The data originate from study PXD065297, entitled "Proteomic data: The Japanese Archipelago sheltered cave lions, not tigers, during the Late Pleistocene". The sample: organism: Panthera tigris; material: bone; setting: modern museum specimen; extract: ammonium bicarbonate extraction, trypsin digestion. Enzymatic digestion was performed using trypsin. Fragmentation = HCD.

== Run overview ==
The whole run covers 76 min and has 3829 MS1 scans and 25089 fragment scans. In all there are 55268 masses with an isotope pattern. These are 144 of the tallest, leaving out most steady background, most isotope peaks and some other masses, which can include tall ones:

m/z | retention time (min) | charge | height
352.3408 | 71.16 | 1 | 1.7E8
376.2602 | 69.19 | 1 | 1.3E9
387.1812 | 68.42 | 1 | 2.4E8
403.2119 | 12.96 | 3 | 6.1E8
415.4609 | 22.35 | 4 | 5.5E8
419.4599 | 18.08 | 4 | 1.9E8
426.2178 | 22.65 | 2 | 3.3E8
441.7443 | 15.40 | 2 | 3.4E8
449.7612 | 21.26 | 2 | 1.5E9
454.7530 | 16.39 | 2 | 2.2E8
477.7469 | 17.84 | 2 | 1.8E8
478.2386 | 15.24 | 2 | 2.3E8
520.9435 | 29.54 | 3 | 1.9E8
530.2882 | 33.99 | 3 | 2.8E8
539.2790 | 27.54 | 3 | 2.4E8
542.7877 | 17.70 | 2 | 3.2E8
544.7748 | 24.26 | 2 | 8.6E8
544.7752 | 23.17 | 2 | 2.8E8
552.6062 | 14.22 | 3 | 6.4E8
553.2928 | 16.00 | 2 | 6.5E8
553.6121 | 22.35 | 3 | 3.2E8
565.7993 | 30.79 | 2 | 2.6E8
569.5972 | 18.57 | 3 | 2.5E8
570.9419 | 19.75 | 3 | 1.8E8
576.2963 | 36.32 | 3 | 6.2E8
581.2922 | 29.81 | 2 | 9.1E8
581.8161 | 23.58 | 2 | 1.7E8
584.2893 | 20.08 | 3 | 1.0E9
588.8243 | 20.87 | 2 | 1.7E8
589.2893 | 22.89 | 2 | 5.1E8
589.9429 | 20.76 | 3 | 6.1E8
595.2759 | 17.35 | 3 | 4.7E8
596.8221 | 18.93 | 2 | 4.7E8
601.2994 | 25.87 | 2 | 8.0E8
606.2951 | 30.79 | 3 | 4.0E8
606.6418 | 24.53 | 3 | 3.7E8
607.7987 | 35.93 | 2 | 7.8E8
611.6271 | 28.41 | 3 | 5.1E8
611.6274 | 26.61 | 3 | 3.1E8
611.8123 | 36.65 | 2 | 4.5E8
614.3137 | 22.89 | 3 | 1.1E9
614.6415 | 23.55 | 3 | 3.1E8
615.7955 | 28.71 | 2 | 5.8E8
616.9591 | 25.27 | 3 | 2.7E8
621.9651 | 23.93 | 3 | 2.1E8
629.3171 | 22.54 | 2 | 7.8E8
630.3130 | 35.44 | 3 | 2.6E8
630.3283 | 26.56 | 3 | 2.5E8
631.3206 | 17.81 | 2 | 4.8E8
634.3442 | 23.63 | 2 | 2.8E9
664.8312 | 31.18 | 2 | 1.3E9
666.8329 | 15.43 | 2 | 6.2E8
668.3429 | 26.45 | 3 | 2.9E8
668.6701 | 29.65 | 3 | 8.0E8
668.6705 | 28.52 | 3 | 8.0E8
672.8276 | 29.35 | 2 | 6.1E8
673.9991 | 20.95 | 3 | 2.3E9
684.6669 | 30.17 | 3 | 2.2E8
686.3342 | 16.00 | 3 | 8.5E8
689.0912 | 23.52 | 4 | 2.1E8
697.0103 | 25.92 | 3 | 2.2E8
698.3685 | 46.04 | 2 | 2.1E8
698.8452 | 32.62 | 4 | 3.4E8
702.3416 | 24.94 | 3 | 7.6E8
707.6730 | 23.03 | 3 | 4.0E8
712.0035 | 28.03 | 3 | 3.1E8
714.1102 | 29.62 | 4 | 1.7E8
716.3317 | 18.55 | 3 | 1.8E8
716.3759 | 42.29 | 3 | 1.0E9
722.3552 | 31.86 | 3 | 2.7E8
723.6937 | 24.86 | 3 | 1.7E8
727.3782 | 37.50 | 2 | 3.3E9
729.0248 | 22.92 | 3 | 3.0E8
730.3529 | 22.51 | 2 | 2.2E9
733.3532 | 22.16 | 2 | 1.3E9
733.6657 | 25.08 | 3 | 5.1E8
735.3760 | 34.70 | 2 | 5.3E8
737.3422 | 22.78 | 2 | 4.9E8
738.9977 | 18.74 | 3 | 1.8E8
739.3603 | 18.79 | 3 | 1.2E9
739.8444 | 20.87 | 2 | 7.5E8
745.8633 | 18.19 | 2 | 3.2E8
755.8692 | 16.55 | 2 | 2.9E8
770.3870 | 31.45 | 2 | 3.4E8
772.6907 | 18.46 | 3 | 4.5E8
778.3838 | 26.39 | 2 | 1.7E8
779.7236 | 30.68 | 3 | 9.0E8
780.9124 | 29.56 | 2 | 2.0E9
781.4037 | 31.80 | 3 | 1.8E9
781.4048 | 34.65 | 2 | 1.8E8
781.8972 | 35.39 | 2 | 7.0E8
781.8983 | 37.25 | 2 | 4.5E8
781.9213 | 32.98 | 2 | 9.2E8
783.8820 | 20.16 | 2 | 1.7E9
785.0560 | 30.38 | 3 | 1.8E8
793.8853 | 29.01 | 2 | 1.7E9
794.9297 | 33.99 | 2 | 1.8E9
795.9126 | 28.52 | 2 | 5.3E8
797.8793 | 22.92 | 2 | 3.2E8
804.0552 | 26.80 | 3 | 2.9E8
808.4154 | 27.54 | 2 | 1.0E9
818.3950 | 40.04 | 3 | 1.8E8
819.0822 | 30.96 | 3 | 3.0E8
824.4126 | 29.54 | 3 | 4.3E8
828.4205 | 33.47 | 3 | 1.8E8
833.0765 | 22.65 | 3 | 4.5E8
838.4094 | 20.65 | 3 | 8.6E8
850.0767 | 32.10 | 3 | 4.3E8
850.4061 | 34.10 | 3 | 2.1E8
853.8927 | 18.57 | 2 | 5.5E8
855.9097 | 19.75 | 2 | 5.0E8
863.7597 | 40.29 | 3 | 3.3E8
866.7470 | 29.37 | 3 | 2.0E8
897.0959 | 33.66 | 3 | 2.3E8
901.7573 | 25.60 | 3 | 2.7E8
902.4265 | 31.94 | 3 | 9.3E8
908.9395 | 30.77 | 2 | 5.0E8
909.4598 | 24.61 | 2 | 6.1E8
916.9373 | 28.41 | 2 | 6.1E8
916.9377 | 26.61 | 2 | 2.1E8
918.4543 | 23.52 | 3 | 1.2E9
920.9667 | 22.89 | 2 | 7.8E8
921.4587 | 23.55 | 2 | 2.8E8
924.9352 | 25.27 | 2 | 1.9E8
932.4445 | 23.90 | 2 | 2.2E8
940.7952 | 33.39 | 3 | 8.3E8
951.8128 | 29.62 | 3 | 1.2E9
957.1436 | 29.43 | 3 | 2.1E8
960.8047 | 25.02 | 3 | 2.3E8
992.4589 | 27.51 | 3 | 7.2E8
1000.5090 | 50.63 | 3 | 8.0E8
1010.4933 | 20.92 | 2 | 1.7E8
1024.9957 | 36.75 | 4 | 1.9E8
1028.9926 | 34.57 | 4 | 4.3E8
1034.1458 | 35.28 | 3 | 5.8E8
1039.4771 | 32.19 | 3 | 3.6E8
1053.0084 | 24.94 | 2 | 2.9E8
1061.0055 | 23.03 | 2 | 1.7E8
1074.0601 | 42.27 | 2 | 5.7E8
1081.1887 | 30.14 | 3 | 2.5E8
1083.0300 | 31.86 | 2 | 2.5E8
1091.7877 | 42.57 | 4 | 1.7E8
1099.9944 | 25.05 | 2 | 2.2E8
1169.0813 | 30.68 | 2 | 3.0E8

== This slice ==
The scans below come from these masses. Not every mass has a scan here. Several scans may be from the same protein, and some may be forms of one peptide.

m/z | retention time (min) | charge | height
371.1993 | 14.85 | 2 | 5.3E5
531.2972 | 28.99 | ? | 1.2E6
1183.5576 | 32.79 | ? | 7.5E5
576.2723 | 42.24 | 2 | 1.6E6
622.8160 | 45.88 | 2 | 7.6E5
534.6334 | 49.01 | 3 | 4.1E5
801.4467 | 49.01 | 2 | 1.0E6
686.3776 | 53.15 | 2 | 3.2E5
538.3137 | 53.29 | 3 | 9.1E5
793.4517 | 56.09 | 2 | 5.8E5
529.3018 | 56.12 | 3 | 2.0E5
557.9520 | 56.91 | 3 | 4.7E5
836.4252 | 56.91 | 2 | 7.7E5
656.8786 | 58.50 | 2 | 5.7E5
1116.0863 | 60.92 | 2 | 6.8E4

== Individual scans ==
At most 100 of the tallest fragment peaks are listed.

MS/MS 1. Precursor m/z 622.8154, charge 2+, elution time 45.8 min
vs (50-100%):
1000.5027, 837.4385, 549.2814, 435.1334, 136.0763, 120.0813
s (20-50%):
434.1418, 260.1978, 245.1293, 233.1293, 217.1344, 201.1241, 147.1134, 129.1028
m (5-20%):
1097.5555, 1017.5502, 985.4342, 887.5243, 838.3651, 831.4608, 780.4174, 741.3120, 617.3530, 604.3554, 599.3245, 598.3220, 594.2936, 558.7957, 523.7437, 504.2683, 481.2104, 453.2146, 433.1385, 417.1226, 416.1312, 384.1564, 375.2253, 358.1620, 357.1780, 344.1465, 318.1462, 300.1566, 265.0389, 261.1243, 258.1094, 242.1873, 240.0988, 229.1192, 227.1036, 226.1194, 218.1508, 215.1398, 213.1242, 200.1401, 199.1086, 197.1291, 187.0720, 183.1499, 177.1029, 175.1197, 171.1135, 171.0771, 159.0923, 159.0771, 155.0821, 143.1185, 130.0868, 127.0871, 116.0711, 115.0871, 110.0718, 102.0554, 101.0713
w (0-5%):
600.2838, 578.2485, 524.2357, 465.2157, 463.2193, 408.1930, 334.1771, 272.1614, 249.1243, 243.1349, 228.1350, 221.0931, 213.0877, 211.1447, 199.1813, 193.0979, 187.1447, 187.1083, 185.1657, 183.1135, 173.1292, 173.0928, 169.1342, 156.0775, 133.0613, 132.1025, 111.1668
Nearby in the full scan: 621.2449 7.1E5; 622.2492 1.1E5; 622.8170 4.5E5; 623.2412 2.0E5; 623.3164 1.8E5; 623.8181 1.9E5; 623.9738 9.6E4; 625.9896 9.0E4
Best hit: FPYGYIEDLK
Confidence: very high, 99%
Protein: Serpin family B member 1 (SERPINB1, A0A8C8XWS9, Panthera leo)
What each peak is: 120.08: F immonium | 837.44: y7 | 1000.50: y8 | 136.08: Y immonium | 549.28: y9 2+ | 260.20: y2 | 129.10: y1-H2O | 217.13: a2 | 233.13: int(PY-CO) | 147.11: y1 | 201.12: int(DL-CO) | 245.13: b2 | 1097.56: y9 | 617.35: y5 | 780.42: y6 | 261.12: int(PY) | 130.09: y1-NH3 | 985.43: b8 | 229.12: int(DL) | 504.27: y4 | 102.06: E immonium | 375.23: y3 | 318.15: int(PYG) | 481.21: int(PYGY) | 384.16: int(YGY) | 358.16: int(IED) | 242.19: y2-H2O | 594.29: int(PYGYI) | 215.14: int(IE-CO) | 221.09: int(YG) | 243.13: int(IE) | 408.19: b3 | 334.18: int(GYI) | 463.22: int(GYIE) | 465.22: b4 | 193.10: int(YG-CO)

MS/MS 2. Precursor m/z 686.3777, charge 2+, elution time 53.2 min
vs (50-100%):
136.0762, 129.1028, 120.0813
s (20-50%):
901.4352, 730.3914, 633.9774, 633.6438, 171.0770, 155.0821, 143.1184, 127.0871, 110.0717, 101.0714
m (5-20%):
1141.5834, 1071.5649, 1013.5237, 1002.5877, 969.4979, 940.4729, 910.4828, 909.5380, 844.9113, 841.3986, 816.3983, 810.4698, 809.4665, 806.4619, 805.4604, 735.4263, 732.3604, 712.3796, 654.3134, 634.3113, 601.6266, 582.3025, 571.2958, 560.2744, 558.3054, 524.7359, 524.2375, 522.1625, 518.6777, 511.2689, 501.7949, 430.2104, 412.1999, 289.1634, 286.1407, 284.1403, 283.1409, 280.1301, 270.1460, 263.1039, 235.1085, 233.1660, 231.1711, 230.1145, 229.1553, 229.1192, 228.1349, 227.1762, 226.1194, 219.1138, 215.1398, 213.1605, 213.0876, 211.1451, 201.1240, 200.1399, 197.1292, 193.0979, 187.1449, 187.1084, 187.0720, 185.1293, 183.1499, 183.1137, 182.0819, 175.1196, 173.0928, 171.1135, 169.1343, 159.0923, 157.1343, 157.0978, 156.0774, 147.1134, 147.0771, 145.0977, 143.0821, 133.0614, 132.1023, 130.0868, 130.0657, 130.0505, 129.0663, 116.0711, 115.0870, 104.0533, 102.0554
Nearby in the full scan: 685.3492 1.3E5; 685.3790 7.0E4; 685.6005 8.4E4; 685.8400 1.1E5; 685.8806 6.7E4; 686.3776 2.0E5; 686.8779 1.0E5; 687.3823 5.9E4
Best hit: TAKPGQFPWQVL
Confidence: high, 85%
Protein: Coagulation factor IX (F9, A0A8C9D337, Panthera leo)
What each peak is: 120.08: F immonium | 155.08: b2-H2O | 730.39: b7 | 101.07: Q immonium | 132.10: y1 | 173.09: b2 | 1141.58: b10 | 145.10: a2 | 231.17: y2 | 1013.52: b9 | 159.09: W immonium | 571.30: b10 2+ | 213.16: y2-H2O | 712.38: b7-H2O | 1071.56: y9

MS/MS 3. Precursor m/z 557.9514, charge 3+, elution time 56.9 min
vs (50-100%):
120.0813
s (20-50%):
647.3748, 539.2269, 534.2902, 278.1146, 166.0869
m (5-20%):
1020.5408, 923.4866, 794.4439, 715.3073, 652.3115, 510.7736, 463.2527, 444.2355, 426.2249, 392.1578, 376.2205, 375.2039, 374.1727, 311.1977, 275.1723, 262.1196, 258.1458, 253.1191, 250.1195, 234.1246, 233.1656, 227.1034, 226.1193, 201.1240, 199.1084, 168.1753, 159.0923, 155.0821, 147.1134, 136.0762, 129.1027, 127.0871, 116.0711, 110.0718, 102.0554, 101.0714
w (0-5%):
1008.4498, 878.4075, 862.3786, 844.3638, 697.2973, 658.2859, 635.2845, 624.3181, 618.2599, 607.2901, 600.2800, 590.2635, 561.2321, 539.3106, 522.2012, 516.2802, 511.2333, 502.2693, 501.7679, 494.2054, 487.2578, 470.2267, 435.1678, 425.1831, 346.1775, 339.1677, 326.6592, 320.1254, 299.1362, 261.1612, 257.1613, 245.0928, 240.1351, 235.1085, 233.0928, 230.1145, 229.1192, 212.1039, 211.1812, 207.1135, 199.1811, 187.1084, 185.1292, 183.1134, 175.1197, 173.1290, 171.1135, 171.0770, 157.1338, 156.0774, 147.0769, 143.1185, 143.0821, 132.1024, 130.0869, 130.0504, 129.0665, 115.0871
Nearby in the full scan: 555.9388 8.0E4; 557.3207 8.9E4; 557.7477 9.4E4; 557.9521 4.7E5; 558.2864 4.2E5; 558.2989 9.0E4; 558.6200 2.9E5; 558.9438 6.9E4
Best hit: NYNFLPEFLASTQK
Confidence: very high, 99%
Protein: Serpin family B member 1 (SERPINB1, A0A8C8XWS9, Panthera leo)
What each peak is: 120.08: F immonium | 534.29: y5 | 647.37: y6 | 539.23: b4 | 278.11: b2 | 463.25: y4 | 227.10: int(PE) | 794.44: y7 | 1020.54: y9 | 392.16: b3 | 652.31: b5 | 136.08: Y immonium | 250.12: a2 | 129.10: y1-H2O | 510.77: y9 2+ | 233.17: int(FL-CO) | 199.11: int(PE-CO) | 376.22: y3 | 147.11: y1 | 258.15: y2-NH3 | 102.06: E immonium | 262.12: int(NF) | 234.12: int(NF-CO) | 374.17: int(PEF) | 923.49: y8 | 375.20: int(NFL) | 101.07: Q immonium | 275.17: y2 | 511.23: a4 | 635.28: b5-NH3 | 878.41: b7 | 230.11: int(TQ) | 185.13: int(LA) | 516.28: y5-H2O | 624.32: a5 | 257.16: y2-H2O | 1008.45: b8-NH3 | 487.26: int(FLPE) | 425.18: int(YNF) | 522.20: b4-NH3 | 157.13: int(LA-CO) | 261.16: int(FL) | 130.09: y1-NH3 | 502.27: y9-H2O 2+ iso1 | 501.77: y9-H2O 2+ | 212.10: int(TQ-H2O)

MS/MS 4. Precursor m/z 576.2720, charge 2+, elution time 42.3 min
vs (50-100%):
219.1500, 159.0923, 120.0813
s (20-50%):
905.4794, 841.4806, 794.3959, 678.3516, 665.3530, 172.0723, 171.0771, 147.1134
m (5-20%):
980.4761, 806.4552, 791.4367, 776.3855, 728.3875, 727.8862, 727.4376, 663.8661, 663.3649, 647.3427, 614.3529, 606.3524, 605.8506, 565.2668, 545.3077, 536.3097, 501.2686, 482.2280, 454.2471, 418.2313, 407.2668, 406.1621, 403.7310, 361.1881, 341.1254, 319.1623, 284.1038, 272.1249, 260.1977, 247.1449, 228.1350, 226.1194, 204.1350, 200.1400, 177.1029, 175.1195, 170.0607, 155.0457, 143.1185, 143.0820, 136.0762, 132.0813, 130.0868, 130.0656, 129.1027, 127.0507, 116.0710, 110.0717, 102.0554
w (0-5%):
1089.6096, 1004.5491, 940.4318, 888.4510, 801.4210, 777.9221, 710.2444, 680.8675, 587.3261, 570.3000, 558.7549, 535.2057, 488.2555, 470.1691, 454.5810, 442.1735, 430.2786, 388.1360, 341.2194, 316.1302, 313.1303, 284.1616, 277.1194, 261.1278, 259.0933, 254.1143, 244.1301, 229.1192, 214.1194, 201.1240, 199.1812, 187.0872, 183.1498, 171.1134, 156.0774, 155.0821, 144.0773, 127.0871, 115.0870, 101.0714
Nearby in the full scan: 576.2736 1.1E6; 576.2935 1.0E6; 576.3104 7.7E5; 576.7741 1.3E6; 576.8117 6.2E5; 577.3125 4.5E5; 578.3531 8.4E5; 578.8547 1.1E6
Best hit: GNWEEEFIK
Confidence: very high, 99%
Protein: Serpin family B member 1 (SERPINB1, A0A8C8XWS9, Panthera leo)
What each peak is: 120.08: F immonium | 159.09: W immonium | 794.40: y6 | 665.35: y5 | 147.11: y1 | 172.07: b2 | 980.48: y7 | 129.10: y1-H2O | 482.23: y7-NH3 2+ | 130.09: y1-NH3 | 155.05: b2-NH3 | 341.13: b3-NH3 | 260.20: y2 | 407.27: y3 | 776.39: y6-H2O | 536.31: y4 | 102.06: E immonium | 647.34: y5-H2O | 406.16: int(EEF) | 535.21: int(EEEF) | 144.08: a2 | 388.14: int(EEE) | 470.17: b4-NH3

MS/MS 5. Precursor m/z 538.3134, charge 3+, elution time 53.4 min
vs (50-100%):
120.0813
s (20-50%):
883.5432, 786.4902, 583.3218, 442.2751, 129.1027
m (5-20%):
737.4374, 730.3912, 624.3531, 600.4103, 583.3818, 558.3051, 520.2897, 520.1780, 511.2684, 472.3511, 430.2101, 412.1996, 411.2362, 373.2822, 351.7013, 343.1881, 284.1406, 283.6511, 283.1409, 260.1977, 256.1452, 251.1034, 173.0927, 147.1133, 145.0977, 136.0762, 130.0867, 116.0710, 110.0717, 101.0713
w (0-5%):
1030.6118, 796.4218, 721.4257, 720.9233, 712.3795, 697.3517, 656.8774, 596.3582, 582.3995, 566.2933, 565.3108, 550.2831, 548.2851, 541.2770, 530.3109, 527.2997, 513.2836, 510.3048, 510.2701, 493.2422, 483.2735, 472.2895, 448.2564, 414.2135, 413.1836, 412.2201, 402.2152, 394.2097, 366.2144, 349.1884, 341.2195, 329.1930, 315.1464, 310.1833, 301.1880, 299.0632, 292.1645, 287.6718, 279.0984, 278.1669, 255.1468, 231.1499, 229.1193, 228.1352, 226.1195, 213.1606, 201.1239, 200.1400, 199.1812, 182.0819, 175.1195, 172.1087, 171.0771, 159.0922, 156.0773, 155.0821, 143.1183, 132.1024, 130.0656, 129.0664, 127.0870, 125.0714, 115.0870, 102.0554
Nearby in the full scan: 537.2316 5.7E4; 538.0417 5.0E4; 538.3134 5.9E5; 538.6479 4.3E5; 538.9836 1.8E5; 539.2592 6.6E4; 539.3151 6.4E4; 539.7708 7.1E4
Against scan 2, the neutral mass is about 241.18 Da heavier. Recurring here: scan 2's b2 and b7. Moved by the same mass: that scan's y1 to 373.28 (y3 here), y2 to 472.35 (y4 here).
Best hit: TAKPGQFPWQVLLK
Confidence: very high, 99%
Protein: Coagulation factor IX (F9, A0A8C9D337, Panthera leo)
What each peak is: 120.08: F immonium | 883.54: y7 | 129.10: y1-H2O | 583.32: b6 | 442.28: y7 2+ | 786.49: y6 | 145.10: a2 | 147.11: y1 | 412.20: int(PWQ) | 283.14: int(PGQ) | 730.39: b7 | 511.27: int(PWQV) | 283.65: b6-NH3 2+ | 600.41: y5 | 173.09: b2 | 624.35: int(PWQVL) | 430.21: int(PGQF) | 472.35: y4 | 284.14: int(PW) | 130.09: y1-NH3 | 260.20: y2 | 101.07: Q immonium | 411.24: int(KPGQ) | 256.15: int(PW-CO) | 373.28: y3 | 737.44: int(PWQVLL) | 583.38: y5-NH3 | 155.08: b2-H2O | 292.16: b6 2+ | 159.09: W immonium | 200.14: int(AK) | 656.88: y11 2+ | 315.15: int(WQ) | 1030.61: y8 | 721.43: y12 2+ iso1 | 720.92: y12 2+ | 565.31: b6-H2O | 341.22: int(QVL) | 712.38: b7-H2O | 228.14: b5 2+ | 566.29: b6-NH3 | 301.19: b3 | 213.16: int(VL) | 527.30: int(WQVL) | 414.21: int(WQV)

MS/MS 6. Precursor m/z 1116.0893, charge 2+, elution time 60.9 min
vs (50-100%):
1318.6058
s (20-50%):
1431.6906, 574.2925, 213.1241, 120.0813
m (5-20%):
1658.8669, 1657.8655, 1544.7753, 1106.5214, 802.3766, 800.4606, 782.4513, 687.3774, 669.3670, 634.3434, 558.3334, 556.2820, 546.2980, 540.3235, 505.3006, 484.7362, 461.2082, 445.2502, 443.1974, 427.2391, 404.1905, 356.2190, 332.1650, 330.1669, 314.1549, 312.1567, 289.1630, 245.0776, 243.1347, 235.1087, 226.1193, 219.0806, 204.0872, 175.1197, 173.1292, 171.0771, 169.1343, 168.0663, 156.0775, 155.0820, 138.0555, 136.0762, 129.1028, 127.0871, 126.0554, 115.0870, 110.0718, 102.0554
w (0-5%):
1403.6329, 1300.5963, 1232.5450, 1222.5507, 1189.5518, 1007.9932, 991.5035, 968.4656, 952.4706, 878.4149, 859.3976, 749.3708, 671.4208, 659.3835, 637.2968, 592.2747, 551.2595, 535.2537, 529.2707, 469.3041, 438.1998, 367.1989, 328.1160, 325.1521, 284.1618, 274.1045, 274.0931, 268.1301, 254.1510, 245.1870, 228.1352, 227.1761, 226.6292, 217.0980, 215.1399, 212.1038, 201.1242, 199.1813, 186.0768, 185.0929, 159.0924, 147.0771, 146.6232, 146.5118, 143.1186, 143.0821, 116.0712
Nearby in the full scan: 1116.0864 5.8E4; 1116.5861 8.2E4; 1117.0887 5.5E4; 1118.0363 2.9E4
Best hit: ELSMIILLPDDIEDESTGLK
Confidence: high, 90%
Protein: Serpin family B member 1 (SERPINB1, A0A8C8XWS9, Panthera leo)
What each peak is: 1318.61: y12 | 1431.69: y13 | 574.29: b5 | 687.38: b6 | 1544.78: y14 | 669.37: b6-H2O | 461.21: b4 | 443.20: b4-H2O | 1658.87: y15 iso1 | 556.28: b5-H2O | 330.17: b3 | 1657.87: y15 | 800.46: b7 | 445.25: int(LSMI) | 546.30: a5 | 312.16: b3-H2O | 243.13: b2 | 1106.52: y10 | 782.45: b7-H2O | 332.17: int(LSM) | 634.34: y6 | 245.08: int(ED) | 505.30: y5 | 102.06: a1 | 314.15: int(LSM-H2O) | 129.10: y1-H2O | 219.08: int(SM) | 173.13: int(LS-CO) | 215.14: a2 | 1300.60: y12-H2O | 201.12: int(LS) | 749.37: y7 | 878.41: y8 | 659.38: a6 | 227.18: int(II) | 991.50: y9 | 199.18: int(II-CO) | 328.12: int(PDD)

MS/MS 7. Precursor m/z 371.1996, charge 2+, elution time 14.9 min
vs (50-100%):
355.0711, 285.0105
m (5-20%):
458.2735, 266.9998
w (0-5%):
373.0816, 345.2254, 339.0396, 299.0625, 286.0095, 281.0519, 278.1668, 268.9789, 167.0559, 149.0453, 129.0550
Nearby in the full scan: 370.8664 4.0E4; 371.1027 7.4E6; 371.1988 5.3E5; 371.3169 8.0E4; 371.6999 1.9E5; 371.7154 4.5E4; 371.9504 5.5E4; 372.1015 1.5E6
Best hit: EGPP(ox)GLR
Confidence: low, 40%
Protein: Collagen type V alpha 2 chain (COL5A2, A0A8C8Y1Z2, Panthera leo), if the peptide is right
What each peak is: 458.27: y4 | 278.17: y5 2+ | 345.23: y3

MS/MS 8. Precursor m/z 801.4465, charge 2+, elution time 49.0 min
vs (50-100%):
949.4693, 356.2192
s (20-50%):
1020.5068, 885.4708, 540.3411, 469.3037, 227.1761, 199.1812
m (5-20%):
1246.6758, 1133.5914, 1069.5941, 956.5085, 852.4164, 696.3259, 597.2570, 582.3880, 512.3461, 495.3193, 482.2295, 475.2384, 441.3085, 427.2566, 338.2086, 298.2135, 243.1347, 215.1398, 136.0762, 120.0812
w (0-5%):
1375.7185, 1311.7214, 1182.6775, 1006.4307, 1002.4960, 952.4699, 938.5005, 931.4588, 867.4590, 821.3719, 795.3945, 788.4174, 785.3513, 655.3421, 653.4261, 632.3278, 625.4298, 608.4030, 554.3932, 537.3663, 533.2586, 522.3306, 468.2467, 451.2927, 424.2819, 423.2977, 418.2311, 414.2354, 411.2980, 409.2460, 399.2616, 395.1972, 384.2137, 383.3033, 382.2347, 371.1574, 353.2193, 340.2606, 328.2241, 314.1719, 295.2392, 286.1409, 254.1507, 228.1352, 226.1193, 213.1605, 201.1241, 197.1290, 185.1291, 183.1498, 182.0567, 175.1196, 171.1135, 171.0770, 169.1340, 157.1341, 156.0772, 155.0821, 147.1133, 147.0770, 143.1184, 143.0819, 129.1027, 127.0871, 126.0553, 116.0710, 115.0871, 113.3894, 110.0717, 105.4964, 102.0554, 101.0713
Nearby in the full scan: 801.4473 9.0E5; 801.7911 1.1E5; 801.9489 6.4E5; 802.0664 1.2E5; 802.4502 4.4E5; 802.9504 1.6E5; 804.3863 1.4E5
Best hit: ILELLAPGVVDSM(ox)TK
Confidence: very high, 99%
Protein: Serpin family B member 1 (SERPINB1, A0A8C8XWS9, Panthera leo)
What each peak is: 949.47: y9 | 356.22: b3 | 885.47: y9-CH4SO | 1020.51: y10 | 227.18: b2 | 469.30: b4 | 199.18: a2 | 427.26: int(ELLA) | 956.51: y10-CH4SO | 243.13: int(LE) | 1133.59: y11 | 482.23: y4 | 441.31: a4 | 852.42: y8 | 597.26: y5 | 298.21: int(LLA) | 475.24: y9 2+ | 1069.59: y11-CH4SO | 1246.68: y12 | 696.33: y6 | 582.39: b5 | 338.21: b3-H2O | 215.14: int(LE-CO) | 1375.72: y13 | 931.46: y9-H2O | 129.10: y1-H2O | 155.08: int(PG) | 127.09: int(PG-CO) | 653.43: b6 | 554.39: a5 | 533.26: y5-CH4SO | 185.13: int(LA) | 418.23: y4-CH4SO | 468.25: int(PGVVD) | 1002.50: y10-H2O | 788.42: y8-CH4SO | 314.17: int(VVD) | 102.06: E immonium | 1182.68: y12-CH4SO | 1311.72: y13-CH4SO | 395.20: y3 | 254.15: int(PGV) | 632.33: y6-CH4SO | 328.22: a3 | 226.12: int(APG) | 625.43: a6 | 353.22: int(PGVV) | 795.39: y7 | 147.11: y1 | 157.13: int(LA-CO) | 451.29: b4-H2O

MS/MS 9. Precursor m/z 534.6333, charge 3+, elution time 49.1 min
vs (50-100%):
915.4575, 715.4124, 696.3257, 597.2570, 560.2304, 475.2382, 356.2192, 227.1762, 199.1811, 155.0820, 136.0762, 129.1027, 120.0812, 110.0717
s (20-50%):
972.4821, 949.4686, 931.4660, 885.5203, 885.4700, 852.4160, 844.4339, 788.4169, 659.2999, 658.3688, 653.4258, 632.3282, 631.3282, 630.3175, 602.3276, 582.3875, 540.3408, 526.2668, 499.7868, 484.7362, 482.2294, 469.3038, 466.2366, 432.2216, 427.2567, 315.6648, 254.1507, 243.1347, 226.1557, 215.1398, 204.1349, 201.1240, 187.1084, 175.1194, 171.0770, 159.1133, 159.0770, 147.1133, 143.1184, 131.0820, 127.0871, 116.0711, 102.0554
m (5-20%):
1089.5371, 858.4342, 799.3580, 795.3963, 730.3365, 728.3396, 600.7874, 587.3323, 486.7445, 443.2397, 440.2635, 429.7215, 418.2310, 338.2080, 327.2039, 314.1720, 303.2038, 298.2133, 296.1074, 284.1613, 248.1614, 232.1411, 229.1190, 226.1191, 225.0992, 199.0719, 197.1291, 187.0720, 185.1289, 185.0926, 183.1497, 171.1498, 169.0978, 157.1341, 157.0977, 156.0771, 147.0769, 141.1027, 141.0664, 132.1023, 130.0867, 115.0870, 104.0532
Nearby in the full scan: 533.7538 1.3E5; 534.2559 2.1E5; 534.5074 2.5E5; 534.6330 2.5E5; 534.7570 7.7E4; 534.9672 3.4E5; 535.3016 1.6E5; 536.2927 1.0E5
Same neutral mass as scan 8, in a different charge state and at about the same time. Recurring here: that scan's y1, y4, y5, y6, y7, y8, y9 and y9 2+.
Best hit: ILELLAPGVVDSM(ox)TK
Confidence: very high, 99%
Protein: Serpin family B member 1 (SERPINB1, A0A8C8XWS9, Panthera leo)
What each peak is: 696.33: y6 | 597.26: y5 | 356.22: b3 | 199.18: a2 | 475.24: y9 2+ | 129.10: y1-H2O | 227.18: b2 | 632.33: y6-CH4SO | 852.42: y8 | 427.26: int(ELLA) | 482.23: y4 | 949.47: y9 | 116.07: y2-NH3 2+ | 469.30: b4 | 102.06: E immonium | 653.43: b6 | 147.11: y1 | 788.42: y8-CH4SO | 931.47: y9-H2O | 582.39: b5 | 466.24: y9-H2O 2+ | 254.15: int(PGV) | 885.47: y9-CH4SO | 298.21: int(LLA) | 130.09: y1-NH3 | 226.12: int(APG) | 443.24: y9-CH4SO 2+ | 795.40: y7 | 338.21: b3-H2O | 104.05: M immonium | 418.23: y4-CH4SO | 248.16: y2 | 314.17: int(VVD)

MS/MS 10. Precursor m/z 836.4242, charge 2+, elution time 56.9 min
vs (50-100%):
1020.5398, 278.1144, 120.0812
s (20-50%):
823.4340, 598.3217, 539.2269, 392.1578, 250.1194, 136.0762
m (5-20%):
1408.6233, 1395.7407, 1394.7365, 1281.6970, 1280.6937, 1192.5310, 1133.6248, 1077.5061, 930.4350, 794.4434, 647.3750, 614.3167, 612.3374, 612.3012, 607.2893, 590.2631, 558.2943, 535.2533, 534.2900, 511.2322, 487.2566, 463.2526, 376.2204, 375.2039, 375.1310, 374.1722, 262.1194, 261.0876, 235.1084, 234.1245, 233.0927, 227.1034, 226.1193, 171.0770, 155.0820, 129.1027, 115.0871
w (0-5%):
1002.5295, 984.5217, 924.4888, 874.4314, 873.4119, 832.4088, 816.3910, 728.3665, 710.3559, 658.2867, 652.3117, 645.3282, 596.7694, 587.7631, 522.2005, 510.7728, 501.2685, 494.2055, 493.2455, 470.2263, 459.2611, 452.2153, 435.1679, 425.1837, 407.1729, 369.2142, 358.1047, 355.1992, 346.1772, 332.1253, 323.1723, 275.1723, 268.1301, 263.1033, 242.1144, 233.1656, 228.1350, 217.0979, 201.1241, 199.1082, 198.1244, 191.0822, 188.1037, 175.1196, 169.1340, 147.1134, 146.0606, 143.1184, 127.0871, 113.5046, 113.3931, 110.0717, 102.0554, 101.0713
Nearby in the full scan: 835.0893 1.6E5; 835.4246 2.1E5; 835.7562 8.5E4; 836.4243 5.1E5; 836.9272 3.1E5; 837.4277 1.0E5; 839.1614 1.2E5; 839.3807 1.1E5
Same neutral mass as scan 3, in a different charge state and at about the same time. Shared peaks include that scan's y2, y3, y4, y5, y6, y7, y9 and y9 2+.
Best hit: NYNFLPEFLASTQK
Confidence: very high, 99%
Protein: Serpin family B member 1 (SERPINB1, A0A8C8XWS9, Panthera leo)
What each peak is: 1020.54: y9 | 120.08: F immonium | 278.11: b2 | 250.12: a2 | 392.16: b3 | 136.08: Y immonium | 539.23: b4 | 1133.62: y10 | 463.25: y4 | 534.29: y5 | 234.12: int(NF-CO) | 262.12: int(NF) | 1395.74: y12 iso1 | 374.17: int(PEF) | 1281.70: y11 iso1 | 375.13: b3-NH3 | 794.44: y7 | 1394.74: y12 | 227.10: int(PE) | 129.10: y1-H2O | 375.20: int(NFL) | 1280.69: y11 | 558.29: int(PEFLA) | 261.09: b2-NH3 | 647.38: y6 | 511.23: a4 | 487.26: int(FLPE) | 376.22: y3 | 147.11: y1 | 425.18: int(YNF) | 1002.53: y9-H2O | 101.07: Q immonium | 652.31: b5 | 510.77: y9 2+ | 522.20: b4-NH3 | 275.17: y2 | 199.11: int(PE-CO) | 645.33: int(PEFLAS) | 102.06: E immonium

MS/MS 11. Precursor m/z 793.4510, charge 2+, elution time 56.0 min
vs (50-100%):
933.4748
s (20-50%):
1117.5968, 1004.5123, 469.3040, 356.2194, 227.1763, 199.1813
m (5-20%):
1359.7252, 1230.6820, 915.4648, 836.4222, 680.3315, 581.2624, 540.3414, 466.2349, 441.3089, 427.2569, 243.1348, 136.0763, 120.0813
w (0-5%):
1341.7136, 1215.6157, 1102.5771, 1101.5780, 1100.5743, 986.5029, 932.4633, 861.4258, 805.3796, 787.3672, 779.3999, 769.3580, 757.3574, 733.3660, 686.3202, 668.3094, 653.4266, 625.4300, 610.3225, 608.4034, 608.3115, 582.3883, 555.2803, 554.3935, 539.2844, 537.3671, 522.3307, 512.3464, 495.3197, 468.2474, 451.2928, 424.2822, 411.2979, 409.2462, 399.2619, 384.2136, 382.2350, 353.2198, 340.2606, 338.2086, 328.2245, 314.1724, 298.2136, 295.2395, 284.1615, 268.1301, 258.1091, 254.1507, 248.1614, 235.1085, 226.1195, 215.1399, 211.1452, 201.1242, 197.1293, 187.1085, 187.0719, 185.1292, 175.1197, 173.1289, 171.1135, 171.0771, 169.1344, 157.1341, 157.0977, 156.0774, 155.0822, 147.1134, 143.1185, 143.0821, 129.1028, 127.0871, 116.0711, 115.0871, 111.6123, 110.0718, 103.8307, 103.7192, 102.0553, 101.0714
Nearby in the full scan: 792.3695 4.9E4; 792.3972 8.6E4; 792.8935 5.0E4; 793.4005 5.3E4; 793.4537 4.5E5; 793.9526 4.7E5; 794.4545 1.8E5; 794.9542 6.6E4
Relative to scan 9, this peptide measures about 15.99 Da lighter. Shared peaks include that scan's b2, b3, b4, b5, b6, y1 and y2. Moved by the same mass: scan 9's y4 to 466.23, y5 to 581.26, y6 to 680.33, y7 to 779.40, y8 to 836.42.
Best hit: ILELLAPGVVDSMTK
Confidence: very high, 99%
Protein: Serpin family B member 1 (SERPINB1, A0A8C8XWS9, Panthera leo)
What each peak is: 933.47: y9 | 356.22: b3 | 1004.51: y10 | 227.18: b2 | 199.18: a2 | 469.30: b4 | 1117.60: y11 | 243.13: int(LE) | 427.26: int(ELLA) | 1230.68: y12 | 1359.73: y13 | 836.42: y8 | 466.23: y4 | 581.26: y5 | 441.31: a4 | 680.33: y6 | 915.46: y9-H2O | 468.25: int(PGVVD) | 215.14: int(LE-CO) | 298.21: int(LLA) | 582.39: b5 | 226.12: int(APG) | 338.21: b3-H2O | 155.08: int(PG) | 129.10: y1-H2O | 554.39: a5 | 986.50: y10-H2O | 185.13: int(LA) | 254.15: int(PGV) | 353.22: int(PGVV) | 653.43: b6 | 102.06: E immonium | 127.09: int(PG-CO) | 147.11: y1 | 314.17: int(VVD) | 328.22: a3 | 157.13: int(LA-CO) | 625.43: a6 | 779.40: y7 | 1341.71: y13-H2O | 451.29: b4-H2O | 248.16: y2 | 1102.58: y11-NH3 iso2 | 1101.58: y11-NH3 iso1 | 555.28: int(PGVVDS) | 157.10: int(GV) | 1100.57: y11-NH3

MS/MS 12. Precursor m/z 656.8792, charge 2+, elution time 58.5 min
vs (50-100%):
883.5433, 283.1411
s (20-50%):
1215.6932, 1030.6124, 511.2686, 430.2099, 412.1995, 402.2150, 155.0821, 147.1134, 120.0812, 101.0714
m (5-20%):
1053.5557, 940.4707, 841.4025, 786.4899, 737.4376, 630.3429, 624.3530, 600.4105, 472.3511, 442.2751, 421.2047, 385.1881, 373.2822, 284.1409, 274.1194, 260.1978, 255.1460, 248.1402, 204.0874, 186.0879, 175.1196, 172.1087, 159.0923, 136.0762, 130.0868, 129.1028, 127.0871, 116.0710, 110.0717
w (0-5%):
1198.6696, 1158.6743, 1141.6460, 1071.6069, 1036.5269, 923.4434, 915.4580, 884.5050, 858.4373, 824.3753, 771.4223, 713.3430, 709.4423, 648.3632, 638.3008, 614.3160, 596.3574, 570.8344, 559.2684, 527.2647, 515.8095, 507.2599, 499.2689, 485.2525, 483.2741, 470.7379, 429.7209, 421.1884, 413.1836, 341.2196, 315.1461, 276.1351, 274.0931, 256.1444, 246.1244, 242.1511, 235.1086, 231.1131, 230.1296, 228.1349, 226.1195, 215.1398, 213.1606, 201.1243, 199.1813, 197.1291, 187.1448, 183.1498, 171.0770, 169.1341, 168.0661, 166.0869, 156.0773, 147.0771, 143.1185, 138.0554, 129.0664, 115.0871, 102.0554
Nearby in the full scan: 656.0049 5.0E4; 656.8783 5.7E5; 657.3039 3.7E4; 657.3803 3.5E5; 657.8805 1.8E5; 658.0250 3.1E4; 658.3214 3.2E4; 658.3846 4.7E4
Against scan 5, the neutral mass is about 300.17 Da lighter. The peaks in common include that scan's y2, y3, y4, y5, y6, y7, y7 2+ and y8. Shifted by that mass: that scan's b6 to 283.14 (b3 here), b7 to 430.21 (b4 here).
Best hit: PGQFPWQVLLK
Confidence: very high, 99%
Protein: Coagulation factor IX (F9, A0A8C9D337, Panthera leo)
What each peak is: 283.14: b3 | 883.54: y7 | 1030.61: y8 | 120.08: F immonium | 101.07: Q immonium | 412.20: b4-H2O | 1215.69: y10 | 402.22: a4 | 511.27: int(PWQV) | 155.08: b2 | 147.11: y1 | 430.21: b4 | 624.35: int(PWQVL) | 129.10: y1-H2O | 255.15: a3 | 260.20: y2 | 737.44: int(PWQVLL) | 472.35: y4 | 127.09: a2 | 442.28: y7 2+ | 940.47: b8 | 130.09: y1-NH3 | 786.49: y6 | 841.40: b7 | 373.28: y3 | 248.14: int(QF-CO) | 186.09: int(GQ) | 600.41: y5 | 284.14: int(PW) | 159.09: W immonium | 1053.56: b9 | 413.18: b4-NH3 | 648.36: precursor-NH3 2+ | 1158.67: y9 | 559.27: int(QFPW) | 713.34: b6 | 1141.65: y9-NH3 | 824.38: b7-NH3 | 341.22: int(QVL) | 256.14: int(PW-CO) | 213.16: int(VL) | 499.27: a5 | 276.14: int(QF) | 1198.67: y10-NH3 | 1036.53: b9-NH3 | 228.13: int(QV) | 315.15: int(WQ) | 515.81: y8 2+ | 527.26: b5 | 923.44: b8-NH3

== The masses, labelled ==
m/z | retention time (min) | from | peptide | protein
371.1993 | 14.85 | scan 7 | EGPP(ox)GLR (only a guess) | COL5A2, if the peptide is right
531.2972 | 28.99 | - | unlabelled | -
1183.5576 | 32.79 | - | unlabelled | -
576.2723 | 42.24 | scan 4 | GNWEEEFIK | SERPINB1
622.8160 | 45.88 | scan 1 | FPYGYIEDLK | SERPINB1
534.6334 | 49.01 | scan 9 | ILELLAPGVVDSM(ox)TK | SERPINB1
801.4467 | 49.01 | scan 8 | ILELLAPGVVDSM(ox)TK | SERPINB1
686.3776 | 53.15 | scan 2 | TAKPGQFPWQVL | Coagulation factor IX (A0A8C9D337)
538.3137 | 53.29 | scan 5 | TAKPGQFPWQVLLK | Coagulation factor IX (A0A8C9D337)
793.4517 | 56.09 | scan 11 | ILELLAPGVVDSMTK | SERPINB1
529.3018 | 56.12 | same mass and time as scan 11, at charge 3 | ILELLAPGVVDSMTK | SERPINB1
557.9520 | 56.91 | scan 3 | NYNFLPEFLASTQK | SERPINB1
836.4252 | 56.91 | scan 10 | NYNFLPEFLASTQK | SERPINB1
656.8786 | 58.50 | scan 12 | PGQFPWQVLLK | Coagulation factor IX (A0A8C9D337)
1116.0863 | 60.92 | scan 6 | ELSMIILLPDDIEDESTGLK | SERPINB1

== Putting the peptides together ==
- Scans 1, 3, 4, 6, 8, 9, 10 and 11: 5 peptides of Serpin family B member 1 (SERPINB1, A0A8C8XWS9, Panthera leo). These scans cover residues 173-186, 220-234, 245-253, 280-289 and 301-320 of its 455 residues.
- Scans 2, 5 and 12: 3 peptides of Coagulation factor IX (F9, A0A8C9D337, Panthera leo). These scans cover residues 230-243 of its 459 residues.